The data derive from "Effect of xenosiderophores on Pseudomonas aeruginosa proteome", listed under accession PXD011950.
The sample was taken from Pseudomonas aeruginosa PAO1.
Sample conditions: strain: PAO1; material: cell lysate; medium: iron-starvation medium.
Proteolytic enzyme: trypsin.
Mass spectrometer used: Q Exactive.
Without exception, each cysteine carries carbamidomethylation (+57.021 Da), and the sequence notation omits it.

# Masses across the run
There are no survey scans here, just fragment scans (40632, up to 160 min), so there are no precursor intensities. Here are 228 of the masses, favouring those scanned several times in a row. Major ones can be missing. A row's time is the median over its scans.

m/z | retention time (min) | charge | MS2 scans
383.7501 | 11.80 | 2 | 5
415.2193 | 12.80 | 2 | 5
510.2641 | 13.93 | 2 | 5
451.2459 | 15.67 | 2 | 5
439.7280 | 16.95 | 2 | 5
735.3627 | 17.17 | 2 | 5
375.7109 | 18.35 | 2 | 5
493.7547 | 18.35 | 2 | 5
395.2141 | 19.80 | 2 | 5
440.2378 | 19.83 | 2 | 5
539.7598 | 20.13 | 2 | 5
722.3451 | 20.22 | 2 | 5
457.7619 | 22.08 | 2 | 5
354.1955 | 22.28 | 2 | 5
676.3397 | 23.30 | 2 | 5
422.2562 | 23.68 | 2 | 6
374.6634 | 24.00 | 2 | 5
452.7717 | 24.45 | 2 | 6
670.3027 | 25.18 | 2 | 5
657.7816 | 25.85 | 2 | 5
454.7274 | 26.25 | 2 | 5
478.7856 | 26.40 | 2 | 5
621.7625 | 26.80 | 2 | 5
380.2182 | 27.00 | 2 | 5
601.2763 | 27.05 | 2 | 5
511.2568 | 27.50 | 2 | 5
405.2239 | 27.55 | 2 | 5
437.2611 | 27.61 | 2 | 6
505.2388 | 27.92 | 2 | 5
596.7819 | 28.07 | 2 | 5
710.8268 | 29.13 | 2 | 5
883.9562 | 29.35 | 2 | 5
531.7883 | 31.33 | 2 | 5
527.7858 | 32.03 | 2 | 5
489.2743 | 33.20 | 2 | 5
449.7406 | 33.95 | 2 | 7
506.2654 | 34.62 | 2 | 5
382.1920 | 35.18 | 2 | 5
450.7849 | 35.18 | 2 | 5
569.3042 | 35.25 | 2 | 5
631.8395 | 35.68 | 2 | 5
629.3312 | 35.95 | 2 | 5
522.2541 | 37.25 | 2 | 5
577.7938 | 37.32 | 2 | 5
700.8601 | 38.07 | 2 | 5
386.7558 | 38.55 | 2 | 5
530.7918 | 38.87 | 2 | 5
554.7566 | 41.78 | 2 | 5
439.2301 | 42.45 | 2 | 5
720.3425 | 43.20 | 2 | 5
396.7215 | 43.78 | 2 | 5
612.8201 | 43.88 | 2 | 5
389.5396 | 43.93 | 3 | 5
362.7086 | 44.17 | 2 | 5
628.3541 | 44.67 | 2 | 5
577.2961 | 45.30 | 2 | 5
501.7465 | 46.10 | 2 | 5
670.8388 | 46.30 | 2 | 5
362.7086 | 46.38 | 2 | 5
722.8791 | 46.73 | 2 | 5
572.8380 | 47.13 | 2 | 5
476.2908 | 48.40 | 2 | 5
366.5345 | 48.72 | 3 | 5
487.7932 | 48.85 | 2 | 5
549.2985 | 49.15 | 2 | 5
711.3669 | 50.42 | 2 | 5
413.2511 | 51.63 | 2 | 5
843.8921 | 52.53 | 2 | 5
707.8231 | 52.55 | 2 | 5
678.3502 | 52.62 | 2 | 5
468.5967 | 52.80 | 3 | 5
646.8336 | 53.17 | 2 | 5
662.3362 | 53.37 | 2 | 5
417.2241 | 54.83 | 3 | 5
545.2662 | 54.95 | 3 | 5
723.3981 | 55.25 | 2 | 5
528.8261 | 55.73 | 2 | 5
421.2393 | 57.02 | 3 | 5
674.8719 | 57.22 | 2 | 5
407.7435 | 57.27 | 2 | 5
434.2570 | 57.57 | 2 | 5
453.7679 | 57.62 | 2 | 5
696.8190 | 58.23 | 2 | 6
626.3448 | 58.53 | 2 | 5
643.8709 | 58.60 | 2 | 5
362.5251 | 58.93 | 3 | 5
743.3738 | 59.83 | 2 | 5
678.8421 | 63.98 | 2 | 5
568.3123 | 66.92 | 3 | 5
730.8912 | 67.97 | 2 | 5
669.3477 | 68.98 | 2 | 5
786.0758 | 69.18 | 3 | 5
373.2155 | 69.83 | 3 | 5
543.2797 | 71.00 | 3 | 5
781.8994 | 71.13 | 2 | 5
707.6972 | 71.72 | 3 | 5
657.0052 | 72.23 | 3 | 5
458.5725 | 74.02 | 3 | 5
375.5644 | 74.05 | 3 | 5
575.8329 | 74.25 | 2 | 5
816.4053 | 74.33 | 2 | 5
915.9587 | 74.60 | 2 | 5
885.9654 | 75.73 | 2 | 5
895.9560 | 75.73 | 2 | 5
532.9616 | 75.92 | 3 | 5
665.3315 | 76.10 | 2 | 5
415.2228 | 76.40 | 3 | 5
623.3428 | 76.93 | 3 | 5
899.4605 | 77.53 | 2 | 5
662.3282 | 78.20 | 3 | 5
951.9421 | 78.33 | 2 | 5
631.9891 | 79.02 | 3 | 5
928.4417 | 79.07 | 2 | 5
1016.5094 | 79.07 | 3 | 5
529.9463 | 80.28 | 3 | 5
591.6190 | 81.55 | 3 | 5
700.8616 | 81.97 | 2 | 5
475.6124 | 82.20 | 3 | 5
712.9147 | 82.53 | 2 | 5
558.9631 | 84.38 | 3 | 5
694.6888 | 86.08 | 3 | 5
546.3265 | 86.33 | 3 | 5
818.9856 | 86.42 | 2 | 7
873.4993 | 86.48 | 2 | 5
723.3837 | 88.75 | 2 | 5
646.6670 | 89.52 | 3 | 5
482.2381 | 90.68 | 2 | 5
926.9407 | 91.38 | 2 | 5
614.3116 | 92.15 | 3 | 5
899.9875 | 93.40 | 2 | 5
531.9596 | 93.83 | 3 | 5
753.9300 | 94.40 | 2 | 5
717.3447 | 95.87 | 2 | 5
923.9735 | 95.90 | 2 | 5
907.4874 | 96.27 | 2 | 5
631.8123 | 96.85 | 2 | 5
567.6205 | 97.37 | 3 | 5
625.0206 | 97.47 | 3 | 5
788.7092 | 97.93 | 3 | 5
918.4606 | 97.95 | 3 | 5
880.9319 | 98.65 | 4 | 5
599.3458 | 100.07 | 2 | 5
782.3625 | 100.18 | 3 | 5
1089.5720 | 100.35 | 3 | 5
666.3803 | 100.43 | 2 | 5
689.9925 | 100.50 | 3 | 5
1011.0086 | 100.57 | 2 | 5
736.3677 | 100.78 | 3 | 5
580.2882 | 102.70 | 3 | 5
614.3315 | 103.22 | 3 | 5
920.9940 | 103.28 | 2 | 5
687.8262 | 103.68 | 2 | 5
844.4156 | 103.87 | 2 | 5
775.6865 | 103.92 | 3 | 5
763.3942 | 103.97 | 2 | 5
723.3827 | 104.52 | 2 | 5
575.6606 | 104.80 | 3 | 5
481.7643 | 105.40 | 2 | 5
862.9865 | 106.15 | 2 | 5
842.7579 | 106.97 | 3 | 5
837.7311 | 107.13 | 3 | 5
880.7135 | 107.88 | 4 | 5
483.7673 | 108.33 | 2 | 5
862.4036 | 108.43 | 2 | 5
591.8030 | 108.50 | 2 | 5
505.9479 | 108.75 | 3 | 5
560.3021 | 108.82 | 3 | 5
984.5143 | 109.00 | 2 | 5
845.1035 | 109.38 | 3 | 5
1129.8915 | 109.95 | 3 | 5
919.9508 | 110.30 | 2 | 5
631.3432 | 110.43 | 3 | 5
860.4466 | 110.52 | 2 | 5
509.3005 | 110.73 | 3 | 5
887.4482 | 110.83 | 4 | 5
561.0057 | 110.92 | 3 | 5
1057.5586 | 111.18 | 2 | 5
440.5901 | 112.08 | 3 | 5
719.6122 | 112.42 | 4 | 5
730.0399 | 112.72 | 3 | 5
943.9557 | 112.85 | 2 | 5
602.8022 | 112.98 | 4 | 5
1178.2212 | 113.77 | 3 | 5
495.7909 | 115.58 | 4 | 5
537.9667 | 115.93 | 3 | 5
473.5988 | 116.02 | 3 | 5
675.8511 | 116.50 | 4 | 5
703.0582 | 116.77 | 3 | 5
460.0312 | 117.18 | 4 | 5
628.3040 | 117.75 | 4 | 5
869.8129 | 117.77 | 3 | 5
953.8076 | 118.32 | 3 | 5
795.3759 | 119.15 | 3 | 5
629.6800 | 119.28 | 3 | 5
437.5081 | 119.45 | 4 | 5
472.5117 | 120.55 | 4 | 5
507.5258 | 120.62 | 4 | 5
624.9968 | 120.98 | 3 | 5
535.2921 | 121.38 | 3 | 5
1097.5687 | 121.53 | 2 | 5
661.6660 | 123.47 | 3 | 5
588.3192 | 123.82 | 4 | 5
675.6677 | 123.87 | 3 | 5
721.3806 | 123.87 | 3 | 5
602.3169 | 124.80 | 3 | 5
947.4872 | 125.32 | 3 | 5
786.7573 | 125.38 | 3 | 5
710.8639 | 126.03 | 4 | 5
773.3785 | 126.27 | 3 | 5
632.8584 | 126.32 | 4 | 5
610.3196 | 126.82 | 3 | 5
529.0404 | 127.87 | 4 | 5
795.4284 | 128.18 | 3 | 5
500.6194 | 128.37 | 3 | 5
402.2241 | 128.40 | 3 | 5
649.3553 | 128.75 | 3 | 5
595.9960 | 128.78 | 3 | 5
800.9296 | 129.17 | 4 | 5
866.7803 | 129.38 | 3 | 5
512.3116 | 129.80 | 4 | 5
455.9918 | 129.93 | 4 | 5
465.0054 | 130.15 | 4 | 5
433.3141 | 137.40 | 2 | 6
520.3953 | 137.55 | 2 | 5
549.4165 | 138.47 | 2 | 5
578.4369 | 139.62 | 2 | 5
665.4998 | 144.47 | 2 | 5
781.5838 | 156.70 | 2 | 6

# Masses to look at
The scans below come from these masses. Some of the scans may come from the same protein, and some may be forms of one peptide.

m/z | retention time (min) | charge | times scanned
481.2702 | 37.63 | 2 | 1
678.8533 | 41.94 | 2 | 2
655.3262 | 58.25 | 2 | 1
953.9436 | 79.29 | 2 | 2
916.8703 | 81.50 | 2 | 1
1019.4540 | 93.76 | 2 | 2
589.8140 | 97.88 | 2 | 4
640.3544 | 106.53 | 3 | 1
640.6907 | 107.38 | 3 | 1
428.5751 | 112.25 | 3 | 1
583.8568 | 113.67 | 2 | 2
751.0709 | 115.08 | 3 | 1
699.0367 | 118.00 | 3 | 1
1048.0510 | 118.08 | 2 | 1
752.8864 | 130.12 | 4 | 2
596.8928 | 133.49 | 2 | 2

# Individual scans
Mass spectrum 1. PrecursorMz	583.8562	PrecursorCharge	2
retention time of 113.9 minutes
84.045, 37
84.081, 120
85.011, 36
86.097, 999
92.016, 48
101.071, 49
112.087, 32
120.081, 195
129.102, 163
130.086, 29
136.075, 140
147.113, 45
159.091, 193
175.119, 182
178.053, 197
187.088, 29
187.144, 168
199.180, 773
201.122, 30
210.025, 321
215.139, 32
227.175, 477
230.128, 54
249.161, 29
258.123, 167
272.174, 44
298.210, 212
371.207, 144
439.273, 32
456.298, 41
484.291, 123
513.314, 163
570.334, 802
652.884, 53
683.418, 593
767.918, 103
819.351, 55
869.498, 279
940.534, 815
Call: IIAWLGPQLR
P(correct): 0.99
Peak assignments: imm. Q-17 (84.045); imm. L/I (86.097); imm. Q (101.071); imm. R-17 (112.087); imm. W (159.091); y1 (175.119); a2 (199.180); b2 (227.175); internal-AW-28 (230.128); internal-AW (258.123); b3 (298.210); internal-IAW (371.207); a4 (456.298); b4 (484.291); y4 (513.314); y5 (570.334); y6 (683.418); y7 (869.498); y8 (940.534)

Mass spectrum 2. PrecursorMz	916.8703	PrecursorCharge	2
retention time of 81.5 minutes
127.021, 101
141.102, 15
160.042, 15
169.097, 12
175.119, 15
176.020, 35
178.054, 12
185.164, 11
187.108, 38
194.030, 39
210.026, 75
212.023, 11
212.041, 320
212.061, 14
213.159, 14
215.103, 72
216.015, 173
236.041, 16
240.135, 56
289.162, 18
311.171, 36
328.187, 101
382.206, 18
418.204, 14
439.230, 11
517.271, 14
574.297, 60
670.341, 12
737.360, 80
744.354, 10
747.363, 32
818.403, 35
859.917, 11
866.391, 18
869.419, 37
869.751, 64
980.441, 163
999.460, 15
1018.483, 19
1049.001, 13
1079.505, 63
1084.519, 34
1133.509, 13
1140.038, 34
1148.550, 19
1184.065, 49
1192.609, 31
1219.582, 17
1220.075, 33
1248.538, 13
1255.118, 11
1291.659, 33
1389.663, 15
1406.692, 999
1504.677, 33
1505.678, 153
Call: unknown
Part of the spectrum fits: AAPAAAQAVAQGHDKLDDEAAGSVEEAR/3 at m/z 916.78, with y1 (175.119); b3 (240.135); b4 (311.171); b5 (382.206); y7 (747.363); y8 (818.403); y10 (1018.483); y11 (1133.509); y12 (1248.538)

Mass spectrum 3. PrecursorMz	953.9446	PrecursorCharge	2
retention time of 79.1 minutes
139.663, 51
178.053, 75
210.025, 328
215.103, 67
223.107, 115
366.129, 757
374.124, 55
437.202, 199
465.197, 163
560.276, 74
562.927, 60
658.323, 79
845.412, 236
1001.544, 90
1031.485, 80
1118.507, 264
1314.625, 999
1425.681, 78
Call: SYDVQPVSADGLDEQQR
P(correct): 0.90
Peak assignments: internal-DV (215.103); a2 (223.107); b3 (366.129); a4 (437.202); b4 (465.197); y4 (560.276); y7 (845.412); y9 (1031.485); y10 (1118.507); y12 (1314.625)

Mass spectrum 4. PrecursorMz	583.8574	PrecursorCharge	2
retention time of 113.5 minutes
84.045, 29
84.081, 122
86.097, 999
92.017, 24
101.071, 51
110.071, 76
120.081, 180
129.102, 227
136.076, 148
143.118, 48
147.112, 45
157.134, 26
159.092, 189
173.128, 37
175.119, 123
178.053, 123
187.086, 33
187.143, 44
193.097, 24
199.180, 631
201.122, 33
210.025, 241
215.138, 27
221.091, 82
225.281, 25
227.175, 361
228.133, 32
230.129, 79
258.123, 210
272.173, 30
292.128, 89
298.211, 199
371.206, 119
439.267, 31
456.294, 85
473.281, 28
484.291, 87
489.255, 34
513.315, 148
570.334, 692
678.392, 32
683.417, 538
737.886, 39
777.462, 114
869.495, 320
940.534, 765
The same precursor as scan 1 and at about the same time. The peaks in common include that scan's b3, b4, y1, y4, y5, y6, y7 and y8.
Call: IIAWLGPQLR
P(correct): 0.99
Peak assignments: imm. Q-17 (84.045); imm. L/I (86.097); imm. Q (101.071); imm. W (159.092); y1 (175.119); a2 (199.180); b2 (227.175); internal-AW-28 (230.129); internal-AW (258.123); b3 (298.211); internal-IAW (371.206); a4 (456.294); b4 (484.291); y4 (513.315); y5 (570.334); y6 (683.417); y7 (869.495); y8 (940.534)

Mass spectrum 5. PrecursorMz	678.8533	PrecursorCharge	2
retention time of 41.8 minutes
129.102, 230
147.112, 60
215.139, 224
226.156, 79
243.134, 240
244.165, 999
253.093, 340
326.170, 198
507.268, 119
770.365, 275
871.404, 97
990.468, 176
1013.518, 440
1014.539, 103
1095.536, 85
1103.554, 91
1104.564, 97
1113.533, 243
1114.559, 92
Call: ELTPVDTNKDPK
P(correct): 0.90
Peak assignments: y1-18 (129.102); y1 (147.112); a2 (215.139); y2-18 (226.156); b2 (243.134); y2 (244.165); b3-18 (326.170); y9(2+) (507.268); y9 (1013.518); b10-18 (1095.536); b10 (1113.533); y10 (1114.559)

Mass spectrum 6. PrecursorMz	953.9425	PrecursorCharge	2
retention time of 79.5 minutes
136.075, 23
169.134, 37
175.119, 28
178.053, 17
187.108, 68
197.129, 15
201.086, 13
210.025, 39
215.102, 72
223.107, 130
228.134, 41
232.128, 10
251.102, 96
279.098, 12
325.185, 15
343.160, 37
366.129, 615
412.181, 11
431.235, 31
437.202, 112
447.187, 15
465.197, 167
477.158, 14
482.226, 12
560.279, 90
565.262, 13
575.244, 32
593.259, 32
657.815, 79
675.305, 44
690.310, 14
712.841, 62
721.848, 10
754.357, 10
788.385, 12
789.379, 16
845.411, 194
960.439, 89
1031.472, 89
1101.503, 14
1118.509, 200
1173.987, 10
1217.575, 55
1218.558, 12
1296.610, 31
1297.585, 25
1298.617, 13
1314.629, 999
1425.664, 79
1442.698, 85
The same precursor as scan 3 and at about the same time. Recurring here: scan 3's b3, b4, y4, y7, y9, y10 and y12.
Call: SYDVQPVSADGLDEQQR
P(correct): 0.99
Peak assignments: imm. Y (136.075); internal-PV-28 (169.134); y1 (175.119); internal-VS (187.108); internal-PV (197.129); internal-DV (215.102); a2 (223.107); internal-VQ (228.134); b2 (251.102); internal-YD (279.098); internal-VQP (325.185); internal-DVQ (343.160); b3 (366.129); y3 (431.235); a4 (437.202); b4-18 (447.187); b4 (465.197); y4 (560.279); a5 (565.262); b5-18 (575.244); b5 (593.259); y12(2+) (657.815); y5 (675.305); b6 (690.310); y13-18(2+) (712.841); y13(2+) (721.848); y6 (788.385); b7 (789.379); y7 (845.411); y8 (960.439); y9 (1031.472); y10 (1118.509); y11 (1217.575); y12-18 (1296.610); y12 (1314.629); y13-17 (1425.664); y13 (1442.698)

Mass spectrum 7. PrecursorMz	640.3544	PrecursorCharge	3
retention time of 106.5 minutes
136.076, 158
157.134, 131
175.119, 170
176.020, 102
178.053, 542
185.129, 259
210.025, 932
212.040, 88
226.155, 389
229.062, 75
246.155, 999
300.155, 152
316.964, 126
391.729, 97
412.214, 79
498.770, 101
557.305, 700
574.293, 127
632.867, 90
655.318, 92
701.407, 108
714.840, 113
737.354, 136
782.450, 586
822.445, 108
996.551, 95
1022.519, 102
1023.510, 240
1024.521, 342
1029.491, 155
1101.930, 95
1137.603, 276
Call: IADAFHAQGLLPKPVDAR
P(correct): 0.99
Peak assignments: a2 (157.134); y1 (175.119); b2 (185.129); internal-PK (226.155); y2 (246.155); b3 (300.155); y7(2+) (391.729); y5 (557.305); y12(2+) (632.867); b6 (655.318); y13(2+) (701.407); y7 (782.450); b10 (1024.521); b11 (1137.603)

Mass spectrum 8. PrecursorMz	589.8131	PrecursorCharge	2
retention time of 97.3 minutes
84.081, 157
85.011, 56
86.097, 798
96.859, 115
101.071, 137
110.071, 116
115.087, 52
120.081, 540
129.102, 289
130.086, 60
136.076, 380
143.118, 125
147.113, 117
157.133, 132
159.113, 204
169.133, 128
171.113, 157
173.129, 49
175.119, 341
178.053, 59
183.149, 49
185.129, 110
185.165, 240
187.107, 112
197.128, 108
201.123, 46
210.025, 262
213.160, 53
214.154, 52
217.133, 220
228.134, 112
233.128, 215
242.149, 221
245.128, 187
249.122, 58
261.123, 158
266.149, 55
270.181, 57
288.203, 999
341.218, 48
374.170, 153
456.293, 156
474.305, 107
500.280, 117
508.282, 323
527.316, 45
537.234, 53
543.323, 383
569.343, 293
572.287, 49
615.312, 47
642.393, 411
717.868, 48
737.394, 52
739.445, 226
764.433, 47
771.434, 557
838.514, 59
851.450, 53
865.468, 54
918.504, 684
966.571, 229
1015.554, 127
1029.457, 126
Call: YPFEVSPLAR
P(correct): 0.99
Peak assignments: imm. L/I (86.097); imm. F (120.081); imm. Y (136.076); internal-LA-28 (157.133); internal-VS-28 (159.113); y1 (175.119); internal-LA (185.129); internal-VS (187.107); internal-PF-28 (217.133); a2 (233.128); internal-PF (245.128); b2 (261.123); internal-PFE (374.170); y4 (456.293); y9(2+) (508.282); b4 (537.234); y5 (543.323); y6 (642.393); y7 (771.434); y8 (918.504); y9 (1015.554)

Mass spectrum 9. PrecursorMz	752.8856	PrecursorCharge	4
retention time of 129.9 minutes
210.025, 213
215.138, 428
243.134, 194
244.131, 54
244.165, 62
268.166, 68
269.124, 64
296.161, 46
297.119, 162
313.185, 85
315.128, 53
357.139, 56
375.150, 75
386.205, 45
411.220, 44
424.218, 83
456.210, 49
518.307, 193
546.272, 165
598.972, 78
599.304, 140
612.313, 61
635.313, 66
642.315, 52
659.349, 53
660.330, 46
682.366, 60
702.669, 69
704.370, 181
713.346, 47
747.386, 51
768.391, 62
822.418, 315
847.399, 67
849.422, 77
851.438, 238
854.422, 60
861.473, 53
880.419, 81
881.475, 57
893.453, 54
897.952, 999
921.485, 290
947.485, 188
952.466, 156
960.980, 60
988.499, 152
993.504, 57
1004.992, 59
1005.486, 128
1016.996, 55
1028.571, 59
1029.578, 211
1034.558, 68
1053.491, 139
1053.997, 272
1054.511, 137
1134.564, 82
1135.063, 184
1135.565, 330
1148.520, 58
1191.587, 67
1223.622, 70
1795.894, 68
Call: ELAQSVLGTTDVPYGDKVFHFGEPFVR
P(correct): 0.90
Peak assignments: a2 (215.138); b2 (243.134); b3-18 (296.161); internal-LAQ (313.185); internal-GTTD (375.150); internal-AQSV (386.205); b4-18 (424.218); y4 (518.307); y15(3+) (598.972); y15(3+) M+1 (599.304); internal-PYGDKV (660.330); y6 (704.370); y14(2+) (849.422); y7 (851.438); b9-18 (881.475); y15(2+) (897.952); y16(2+) (947.485); y8 (988.499); y17(2+) (1004.992); y17(2+) M+1 (1005.486); y20(2+) (1134.564); y20(2+) M+1 (1135.063); y9 (1135.565)

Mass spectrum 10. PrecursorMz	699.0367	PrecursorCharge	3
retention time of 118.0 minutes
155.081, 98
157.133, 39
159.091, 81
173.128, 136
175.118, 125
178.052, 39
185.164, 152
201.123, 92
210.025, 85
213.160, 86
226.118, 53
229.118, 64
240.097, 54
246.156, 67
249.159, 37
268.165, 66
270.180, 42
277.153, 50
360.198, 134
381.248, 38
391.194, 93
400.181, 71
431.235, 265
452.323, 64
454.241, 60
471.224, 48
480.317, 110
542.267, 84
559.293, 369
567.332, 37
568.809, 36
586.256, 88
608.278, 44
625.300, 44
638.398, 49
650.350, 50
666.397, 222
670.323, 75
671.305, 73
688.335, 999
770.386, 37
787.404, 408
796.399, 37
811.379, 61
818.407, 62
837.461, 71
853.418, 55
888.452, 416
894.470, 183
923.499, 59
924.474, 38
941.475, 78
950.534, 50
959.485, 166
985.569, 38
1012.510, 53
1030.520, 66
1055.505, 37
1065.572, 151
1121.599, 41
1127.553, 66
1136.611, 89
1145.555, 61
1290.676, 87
Call: VLGPLWGNLDAATVEQANAR
P(correct): 0.99
Peak assignments: internal-GP (155.081); imm. W (159.091); internal-TV-28 (173.128); y1 (175.118); a2 (185.164); internal-TV (201.123); b2 (213.160); internal-LD (229.118); y2 (246.156); internal-LGP (268.165); b3 (270.180); y3 (360.198); internal-LGPL (381.248); internal-GNLD (400.181); y4 (431.235); a5 (452.323); internal-GPLW (454.241); b5 (480.317); y5-17 (542.267); y5 (559.293); a6 (638.398); b6 (666.397); y6-18 (670.323); y6-17 (671.305); y6 (688.335); y7-17 (770.386); y7 (787.404); b8 (837.461); y8 (888.452); y9-18 (941.475); b9 (950.534); y9 (959.485); y10-18 (1012.510); y10 (1030.520); b10 (1065.572); y11-18 (1127.553); b11 (1136.611); y11 (1145.555); b13-18 (1290.676)

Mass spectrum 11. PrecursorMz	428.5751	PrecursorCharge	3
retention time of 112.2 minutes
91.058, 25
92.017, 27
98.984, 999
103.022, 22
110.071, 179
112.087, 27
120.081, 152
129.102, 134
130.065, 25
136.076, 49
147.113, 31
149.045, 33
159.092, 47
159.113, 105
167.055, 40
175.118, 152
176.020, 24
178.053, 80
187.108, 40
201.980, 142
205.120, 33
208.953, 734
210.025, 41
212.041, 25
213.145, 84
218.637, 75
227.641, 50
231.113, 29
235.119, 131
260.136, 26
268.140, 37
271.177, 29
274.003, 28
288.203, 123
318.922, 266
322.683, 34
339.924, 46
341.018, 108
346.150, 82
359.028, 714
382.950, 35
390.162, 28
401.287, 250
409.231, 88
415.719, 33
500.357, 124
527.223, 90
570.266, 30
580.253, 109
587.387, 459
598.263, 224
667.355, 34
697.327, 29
Call: HPEYAVSVLLR
P(correct): 0.99
Peak assignments: imm. H (110.071); imm. R-17 (112.087); imm. Y (136.076); y1 (175.118); b2 (235.119); y2-17 (271.177); y2 (288.203); b3-18 (346.150); y3 (401.287); y4 (500.357); b4 (527.223); a5 (570.266); b5-18 (580.253); y5 (587.387); b5 (598.263); b6 (697.327)

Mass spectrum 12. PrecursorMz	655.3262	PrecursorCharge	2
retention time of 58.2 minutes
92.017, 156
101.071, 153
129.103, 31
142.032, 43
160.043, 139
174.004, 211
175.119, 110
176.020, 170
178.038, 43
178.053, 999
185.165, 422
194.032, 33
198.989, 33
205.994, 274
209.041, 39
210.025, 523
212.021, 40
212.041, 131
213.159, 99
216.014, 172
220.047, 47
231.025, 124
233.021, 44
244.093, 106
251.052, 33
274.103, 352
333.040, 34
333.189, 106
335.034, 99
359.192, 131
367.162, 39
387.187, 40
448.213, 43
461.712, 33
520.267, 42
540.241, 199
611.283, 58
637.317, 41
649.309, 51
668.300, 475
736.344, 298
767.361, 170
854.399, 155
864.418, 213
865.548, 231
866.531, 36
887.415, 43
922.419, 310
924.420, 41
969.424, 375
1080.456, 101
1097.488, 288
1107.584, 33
Call: LVQDSVGYDASR
P(correct): 0.99
Peak assignments: imm. Q (101.071); y1 (175.119); a2 (185.165); b2 (213.159); internal-DAS (274.103); y3 (333.189); y4 (448.213); y10-18(2+) (540.241); y5 (611.283); y6 (668.300); y7 (767.361); y8 (854.399); y9 (969.424); y10-17 (1080.456); y10 (1097.488)

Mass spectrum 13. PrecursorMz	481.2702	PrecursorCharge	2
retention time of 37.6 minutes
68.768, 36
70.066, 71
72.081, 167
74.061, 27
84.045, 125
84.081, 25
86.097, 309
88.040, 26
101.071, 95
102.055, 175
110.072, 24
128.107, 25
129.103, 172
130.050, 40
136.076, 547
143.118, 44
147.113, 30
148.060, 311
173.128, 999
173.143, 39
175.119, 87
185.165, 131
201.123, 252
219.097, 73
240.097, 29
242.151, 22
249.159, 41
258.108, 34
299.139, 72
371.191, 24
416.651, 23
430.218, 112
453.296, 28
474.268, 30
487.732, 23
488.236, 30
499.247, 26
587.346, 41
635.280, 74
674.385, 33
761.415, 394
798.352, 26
Call: TVSSLNNVK
P(correct): 0.99
Peak assignments: imm. V (72.081); a1 (74.061); imm. K-17 (84.081); imm. L/I (86.097); y1-18 (129.103); y1 (147.113); a2 (173.128); b2 (201.123); y4 (474.268); y5 (587.346); y6 (674.385); y7 (761.415)

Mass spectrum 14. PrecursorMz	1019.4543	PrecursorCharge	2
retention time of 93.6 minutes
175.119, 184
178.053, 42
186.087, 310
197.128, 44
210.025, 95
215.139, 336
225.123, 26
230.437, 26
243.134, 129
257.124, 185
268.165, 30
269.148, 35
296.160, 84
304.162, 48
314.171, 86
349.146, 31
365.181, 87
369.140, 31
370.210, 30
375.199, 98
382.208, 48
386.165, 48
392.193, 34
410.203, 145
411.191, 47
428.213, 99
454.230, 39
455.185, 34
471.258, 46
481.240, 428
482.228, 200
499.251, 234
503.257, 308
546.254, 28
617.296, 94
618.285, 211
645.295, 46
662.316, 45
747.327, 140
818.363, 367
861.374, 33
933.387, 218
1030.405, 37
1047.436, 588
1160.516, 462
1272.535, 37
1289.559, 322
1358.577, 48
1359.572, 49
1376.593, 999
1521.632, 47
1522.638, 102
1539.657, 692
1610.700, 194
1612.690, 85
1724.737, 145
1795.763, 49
Call: EIANAYSELNDAEDQAER
P(correct): 0.99
Peak assignments: y1 (175.119); internal-AN (186.087); a2 (215.139); b2-18 (225.123); b2 (243.134); internal-ANA (257.124); b3-18 (296.160); y2 (304.162); b3 (314.171); internal-IANA (370.210); y3 (375.199); b4-18 (410.203); b4-17 (411.191); b4 (428.213); a5 (471.258); b5-18 (481.240); b5-17 (482.228); b5 (499.251); y4 (503.257); y5 (618.285); b6 (662.316); y6 (747.327); y7 (818.363); y8 (933.387); y9-17 (1030.405); y9 (1047.436); y10 (1160.516); y11-17 (1272.535); y11 (1289.559); y12-18 (1358.577); y12-17 (1359.572); y12 (1376.593); y13-18 (1521.632); y13-17 (1522.638); y13 (1539.657); y14 (1610.700); y15 (1724.737); y16 (1795.763)

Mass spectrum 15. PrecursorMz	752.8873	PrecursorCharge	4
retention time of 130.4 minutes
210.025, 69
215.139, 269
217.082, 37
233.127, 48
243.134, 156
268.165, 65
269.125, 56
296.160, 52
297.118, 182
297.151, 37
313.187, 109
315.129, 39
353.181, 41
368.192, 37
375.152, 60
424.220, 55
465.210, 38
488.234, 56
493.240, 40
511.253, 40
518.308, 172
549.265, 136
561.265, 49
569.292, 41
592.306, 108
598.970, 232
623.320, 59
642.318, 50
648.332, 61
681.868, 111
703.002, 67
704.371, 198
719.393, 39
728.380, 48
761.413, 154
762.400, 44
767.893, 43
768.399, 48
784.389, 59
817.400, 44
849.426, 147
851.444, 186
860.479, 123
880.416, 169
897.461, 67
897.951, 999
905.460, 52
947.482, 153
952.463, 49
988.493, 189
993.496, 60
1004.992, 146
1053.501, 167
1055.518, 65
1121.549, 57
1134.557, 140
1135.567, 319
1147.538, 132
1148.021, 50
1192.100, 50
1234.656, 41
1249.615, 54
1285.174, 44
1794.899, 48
Same precursor as scan 9. Recurring here: scan 9's y8, y9, y14(2+), y15(2+), y15(3+), y16(2+), y17(2+) and y20(2+).
Call: ELAQSVLGTTDVPYGDKVFHFGEPFVR
P(correct): 0.99
Peak assignments: a2 (215.139); internal-TD (217.082); b2 (243.134); b3-18 (296.160); internal-LAQ (313.187); internal-GTTD (375.152); b4-18 (424.220); b5-18 (511.253); y4 (518.308); internal-PYGDK (561.265); y15(3+) (598.970); y11(2+) (681.868); y6 (704.371); y13(2+) (767.893); y13(2+) M+1 (768.399); y14(2+) (849.426); y7 (851.444); y15(2+) (897.951); y16(2+) (947.482); y8 (988.493); y17(2+) (1004.992); y18(2+) (1055.518); y20(2+) (1134.557); y9 (1135.567); y15 (1794.899)

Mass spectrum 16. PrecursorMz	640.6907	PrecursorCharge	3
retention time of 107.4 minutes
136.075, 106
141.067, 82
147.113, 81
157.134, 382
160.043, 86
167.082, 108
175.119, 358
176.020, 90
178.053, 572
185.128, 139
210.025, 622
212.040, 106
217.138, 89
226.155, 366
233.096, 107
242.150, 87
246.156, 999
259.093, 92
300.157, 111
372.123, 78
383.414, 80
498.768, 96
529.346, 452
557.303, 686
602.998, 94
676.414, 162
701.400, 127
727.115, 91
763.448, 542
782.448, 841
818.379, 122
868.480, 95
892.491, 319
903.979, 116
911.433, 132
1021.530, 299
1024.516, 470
Call: IADAFHAQGLLPKPVDAR selected as M+1
P(correct): 0.99
Peak assignments: a2 (157.134); y1 (175.119); b2 (185.128); internal-PK (226.155); y2 (246.156); b3 (300.157); y5 (557.303); y13(2+) (701.400); y7 (782.448); b9 (911.433); b10 (1024.516)

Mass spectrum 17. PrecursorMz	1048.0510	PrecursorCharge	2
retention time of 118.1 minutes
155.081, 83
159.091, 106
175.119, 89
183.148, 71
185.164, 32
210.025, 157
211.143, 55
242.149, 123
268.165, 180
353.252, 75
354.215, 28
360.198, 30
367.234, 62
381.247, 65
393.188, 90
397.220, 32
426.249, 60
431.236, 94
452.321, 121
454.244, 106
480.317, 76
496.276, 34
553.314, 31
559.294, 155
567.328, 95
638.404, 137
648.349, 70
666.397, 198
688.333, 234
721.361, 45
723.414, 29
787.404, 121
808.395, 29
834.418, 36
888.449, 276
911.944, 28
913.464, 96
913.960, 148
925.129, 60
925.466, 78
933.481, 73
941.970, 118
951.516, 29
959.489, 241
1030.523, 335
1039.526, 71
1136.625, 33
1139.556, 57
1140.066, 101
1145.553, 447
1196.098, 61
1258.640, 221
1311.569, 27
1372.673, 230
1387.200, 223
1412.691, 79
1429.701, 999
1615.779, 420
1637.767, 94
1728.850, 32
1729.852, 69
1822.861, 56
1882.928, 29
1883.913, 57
Same neutral mass as scan 10, at another charge and at about the same time. The peaks in common include scan 10's y4, y5, y6, y7, y8, y9, y10 and y11.
Call: VLGPLWGNLDAATVEQANAR
P(correct): 0.99
Peak assignments: internal-GP (155.081); imm. W (159.091); y1 (175.119); internal-PL-28 (183.148); a2 (185.164); internal-PL (211.143); internal-LGP (268.165); y3 (360.198); b4 (367.234); internal-LGPL (381.247); internal-PLW (397.220); y4 (431.236); a5 (452.321); internal-GPLW (454.244); b5 (480.317); y5 (559.294); a6 (638.404); b6 (666.397); y6 (688.333); b7 (723.414); y7 (787.404); y15(2+) (808.395); y8 (888.449); y17(2+) (913.464); y17(2+) M+1 (913.960); y18(2+) (941.970); y9 (959.489); y10 (1030.523); prec-17(2+) (1039.526); y11 (1145.553); y12 (1258.640); y13 (1372.673); y14-17 (1412.691); y14 (1429.701); y15 (1615.779); y16 (1728.850); y18 (1882.928)

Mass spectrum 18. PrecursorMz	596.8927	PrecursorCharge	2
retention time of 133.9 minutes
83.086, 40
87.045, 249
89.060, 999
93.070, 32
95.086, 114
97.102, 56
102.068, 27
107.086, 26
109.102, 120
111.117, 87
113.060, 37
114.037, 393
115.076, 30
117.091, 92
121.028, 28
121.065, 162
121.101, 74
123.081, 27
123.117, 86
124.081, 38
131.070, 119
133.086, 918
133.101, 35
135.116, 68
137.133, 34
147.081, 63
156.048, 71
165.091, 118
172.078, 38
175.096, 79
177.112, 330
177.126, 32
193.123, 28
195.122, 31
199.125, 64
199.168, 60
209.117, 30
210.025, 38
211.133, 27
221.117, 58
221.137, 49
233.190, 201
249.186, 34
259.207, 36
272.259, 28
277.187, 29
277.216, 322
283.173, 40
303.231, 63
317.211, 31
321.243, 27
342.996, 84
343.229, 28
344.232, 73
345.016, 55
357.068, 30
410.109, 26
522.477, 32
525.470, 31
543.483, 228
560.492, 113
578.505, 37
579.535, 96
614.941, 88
Call: not identified

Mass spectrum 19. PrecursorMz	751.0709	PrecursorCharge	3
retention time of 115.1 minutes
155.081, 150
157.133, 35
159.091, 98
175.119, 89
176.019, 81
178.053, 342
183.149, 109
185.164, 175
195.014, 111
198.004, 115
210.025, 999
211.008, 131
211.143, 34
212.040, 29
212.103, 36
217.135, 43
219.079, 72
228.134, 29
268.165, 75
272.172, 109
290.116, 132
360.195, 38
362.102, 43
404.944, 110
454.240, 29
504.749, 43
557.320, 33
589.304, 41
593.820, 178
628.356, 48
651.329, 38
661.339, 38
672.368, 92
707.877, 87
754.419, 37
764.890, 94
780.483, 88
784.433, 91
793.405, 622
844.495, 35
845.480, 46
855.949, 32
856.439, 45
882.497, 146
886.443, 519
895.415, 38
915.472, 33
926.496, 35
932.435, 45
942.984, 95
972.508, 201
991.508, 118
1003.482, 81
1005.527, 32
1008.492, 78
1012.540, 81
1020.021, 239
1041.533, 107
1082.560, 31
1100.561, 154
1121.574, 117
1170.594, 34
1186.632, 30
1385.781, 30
Against scan 17, this peptide measures about 156.10 Da heavier. Shared peaks include scan 17's y1. Shifted by that mass, divided by the ion's charge: scan 17's y10 to 1186.632 (y11 here), y15(2+) to 886.443 (y16(2+) here), y17(2+) to 991.508 (y18(2+) here), y18(2+) to 1020.021 (y19(2+) here).
Call: VLGPLWGNLDAATVEQANARR
P(correct): 0.99
Peak assignments: imm. W (159.091); y1 (175.119); a2 (185.164); internal-LGP (268.165); internal-GPLW (454.240); y11(2+) (593.820); y12(2+) (651.329); y18(3+) (661.339); y13(2+) (707.877); y14(2+) (764.890); y15(2+) (793.405); y16(2+) (886.443); y17(2+) (942.984); y18(2+) (991.508); y19(2+) (1020.021); y11 (1186.632)

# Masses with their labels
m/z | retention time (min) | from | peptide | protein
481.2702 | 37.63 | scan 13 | TVSSLNNVK | fliF
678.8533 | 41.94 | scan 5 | ELTPVDTNKDPK | rnc
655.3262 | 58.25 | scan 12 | LVQDSVGYDASR | fliF
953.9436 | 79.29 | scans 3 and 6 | SYDVQPVSADGLDEQQR | Putative aliphatic sulfonates-binding protein (Q9I0P3)
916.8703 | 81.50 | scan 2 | not assigned | -
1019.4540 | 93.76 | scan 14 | EIANAYSELNDAEDQAER | lysS
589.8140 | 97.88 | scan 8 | YPFEVSPLAR | lysS
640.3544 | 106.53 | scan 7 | IADAFHAQGLLPKPVDAR | Putative aliphatic sulfonates-binding protein (Q9I0P3)
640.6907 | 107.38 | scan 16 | IADAFHAQGLLPKPVDAR selected as M+1 | Putative aliphatic sulfonates-binding protein (Q9I0P3)
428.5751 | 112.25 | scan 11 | HPEYAVSVLLR | ALB of Bos taurus, a contaminant
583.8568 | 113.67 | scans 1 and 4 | IIAWLGPQLR | rnc
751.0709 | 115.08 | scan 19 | VLGPLWGNLDAATVEQANARR | Putative aliphatic sulfonates-binding protein (Q9I0P3)
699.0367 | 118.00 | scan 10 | VLGPLWGNLDAATVEQANAR | Putative aliphatic sulfonates-binding protein (Q9I0P3)
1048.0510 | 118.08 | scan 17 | VLGPLWGNLDAATVEQANAR | Putative aliphatic sulfonates-binding protein (Q9I0P3)
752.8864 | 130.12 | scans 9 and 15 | ELAQSVLGTTDVPYGDKVFHFGEPFVR | lysS
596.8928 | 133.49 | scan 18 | not assigned | -

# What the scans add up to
- Scans 1, 4 and 5: 2 peptides of Ribonuclease 3 (rnc, Q9XCX9). These scans cover residues 135-156 of its 229 residues.
- Scans 3, 6, 7, 10, 16, 17 and 19: 4 peptides of Putative aliphatic sulfonates-binding protein (PA2594, Q9I0P3). These scans cover residues 255-310 of its 319 residues.
- Scans 8, 9, 14 and 15: 3 peptides of Lysine--tRNA ligase (lysS, Q9HXU0). These scans cover residues 296-322, 389-398 and 418-435 of its 501 residues.
- Scans 12 and 13: 2 peptides of Flagellar M-ring protein (fliF, Q51463). These scans cover residues 161-169 and 447-458 of its 598 residues.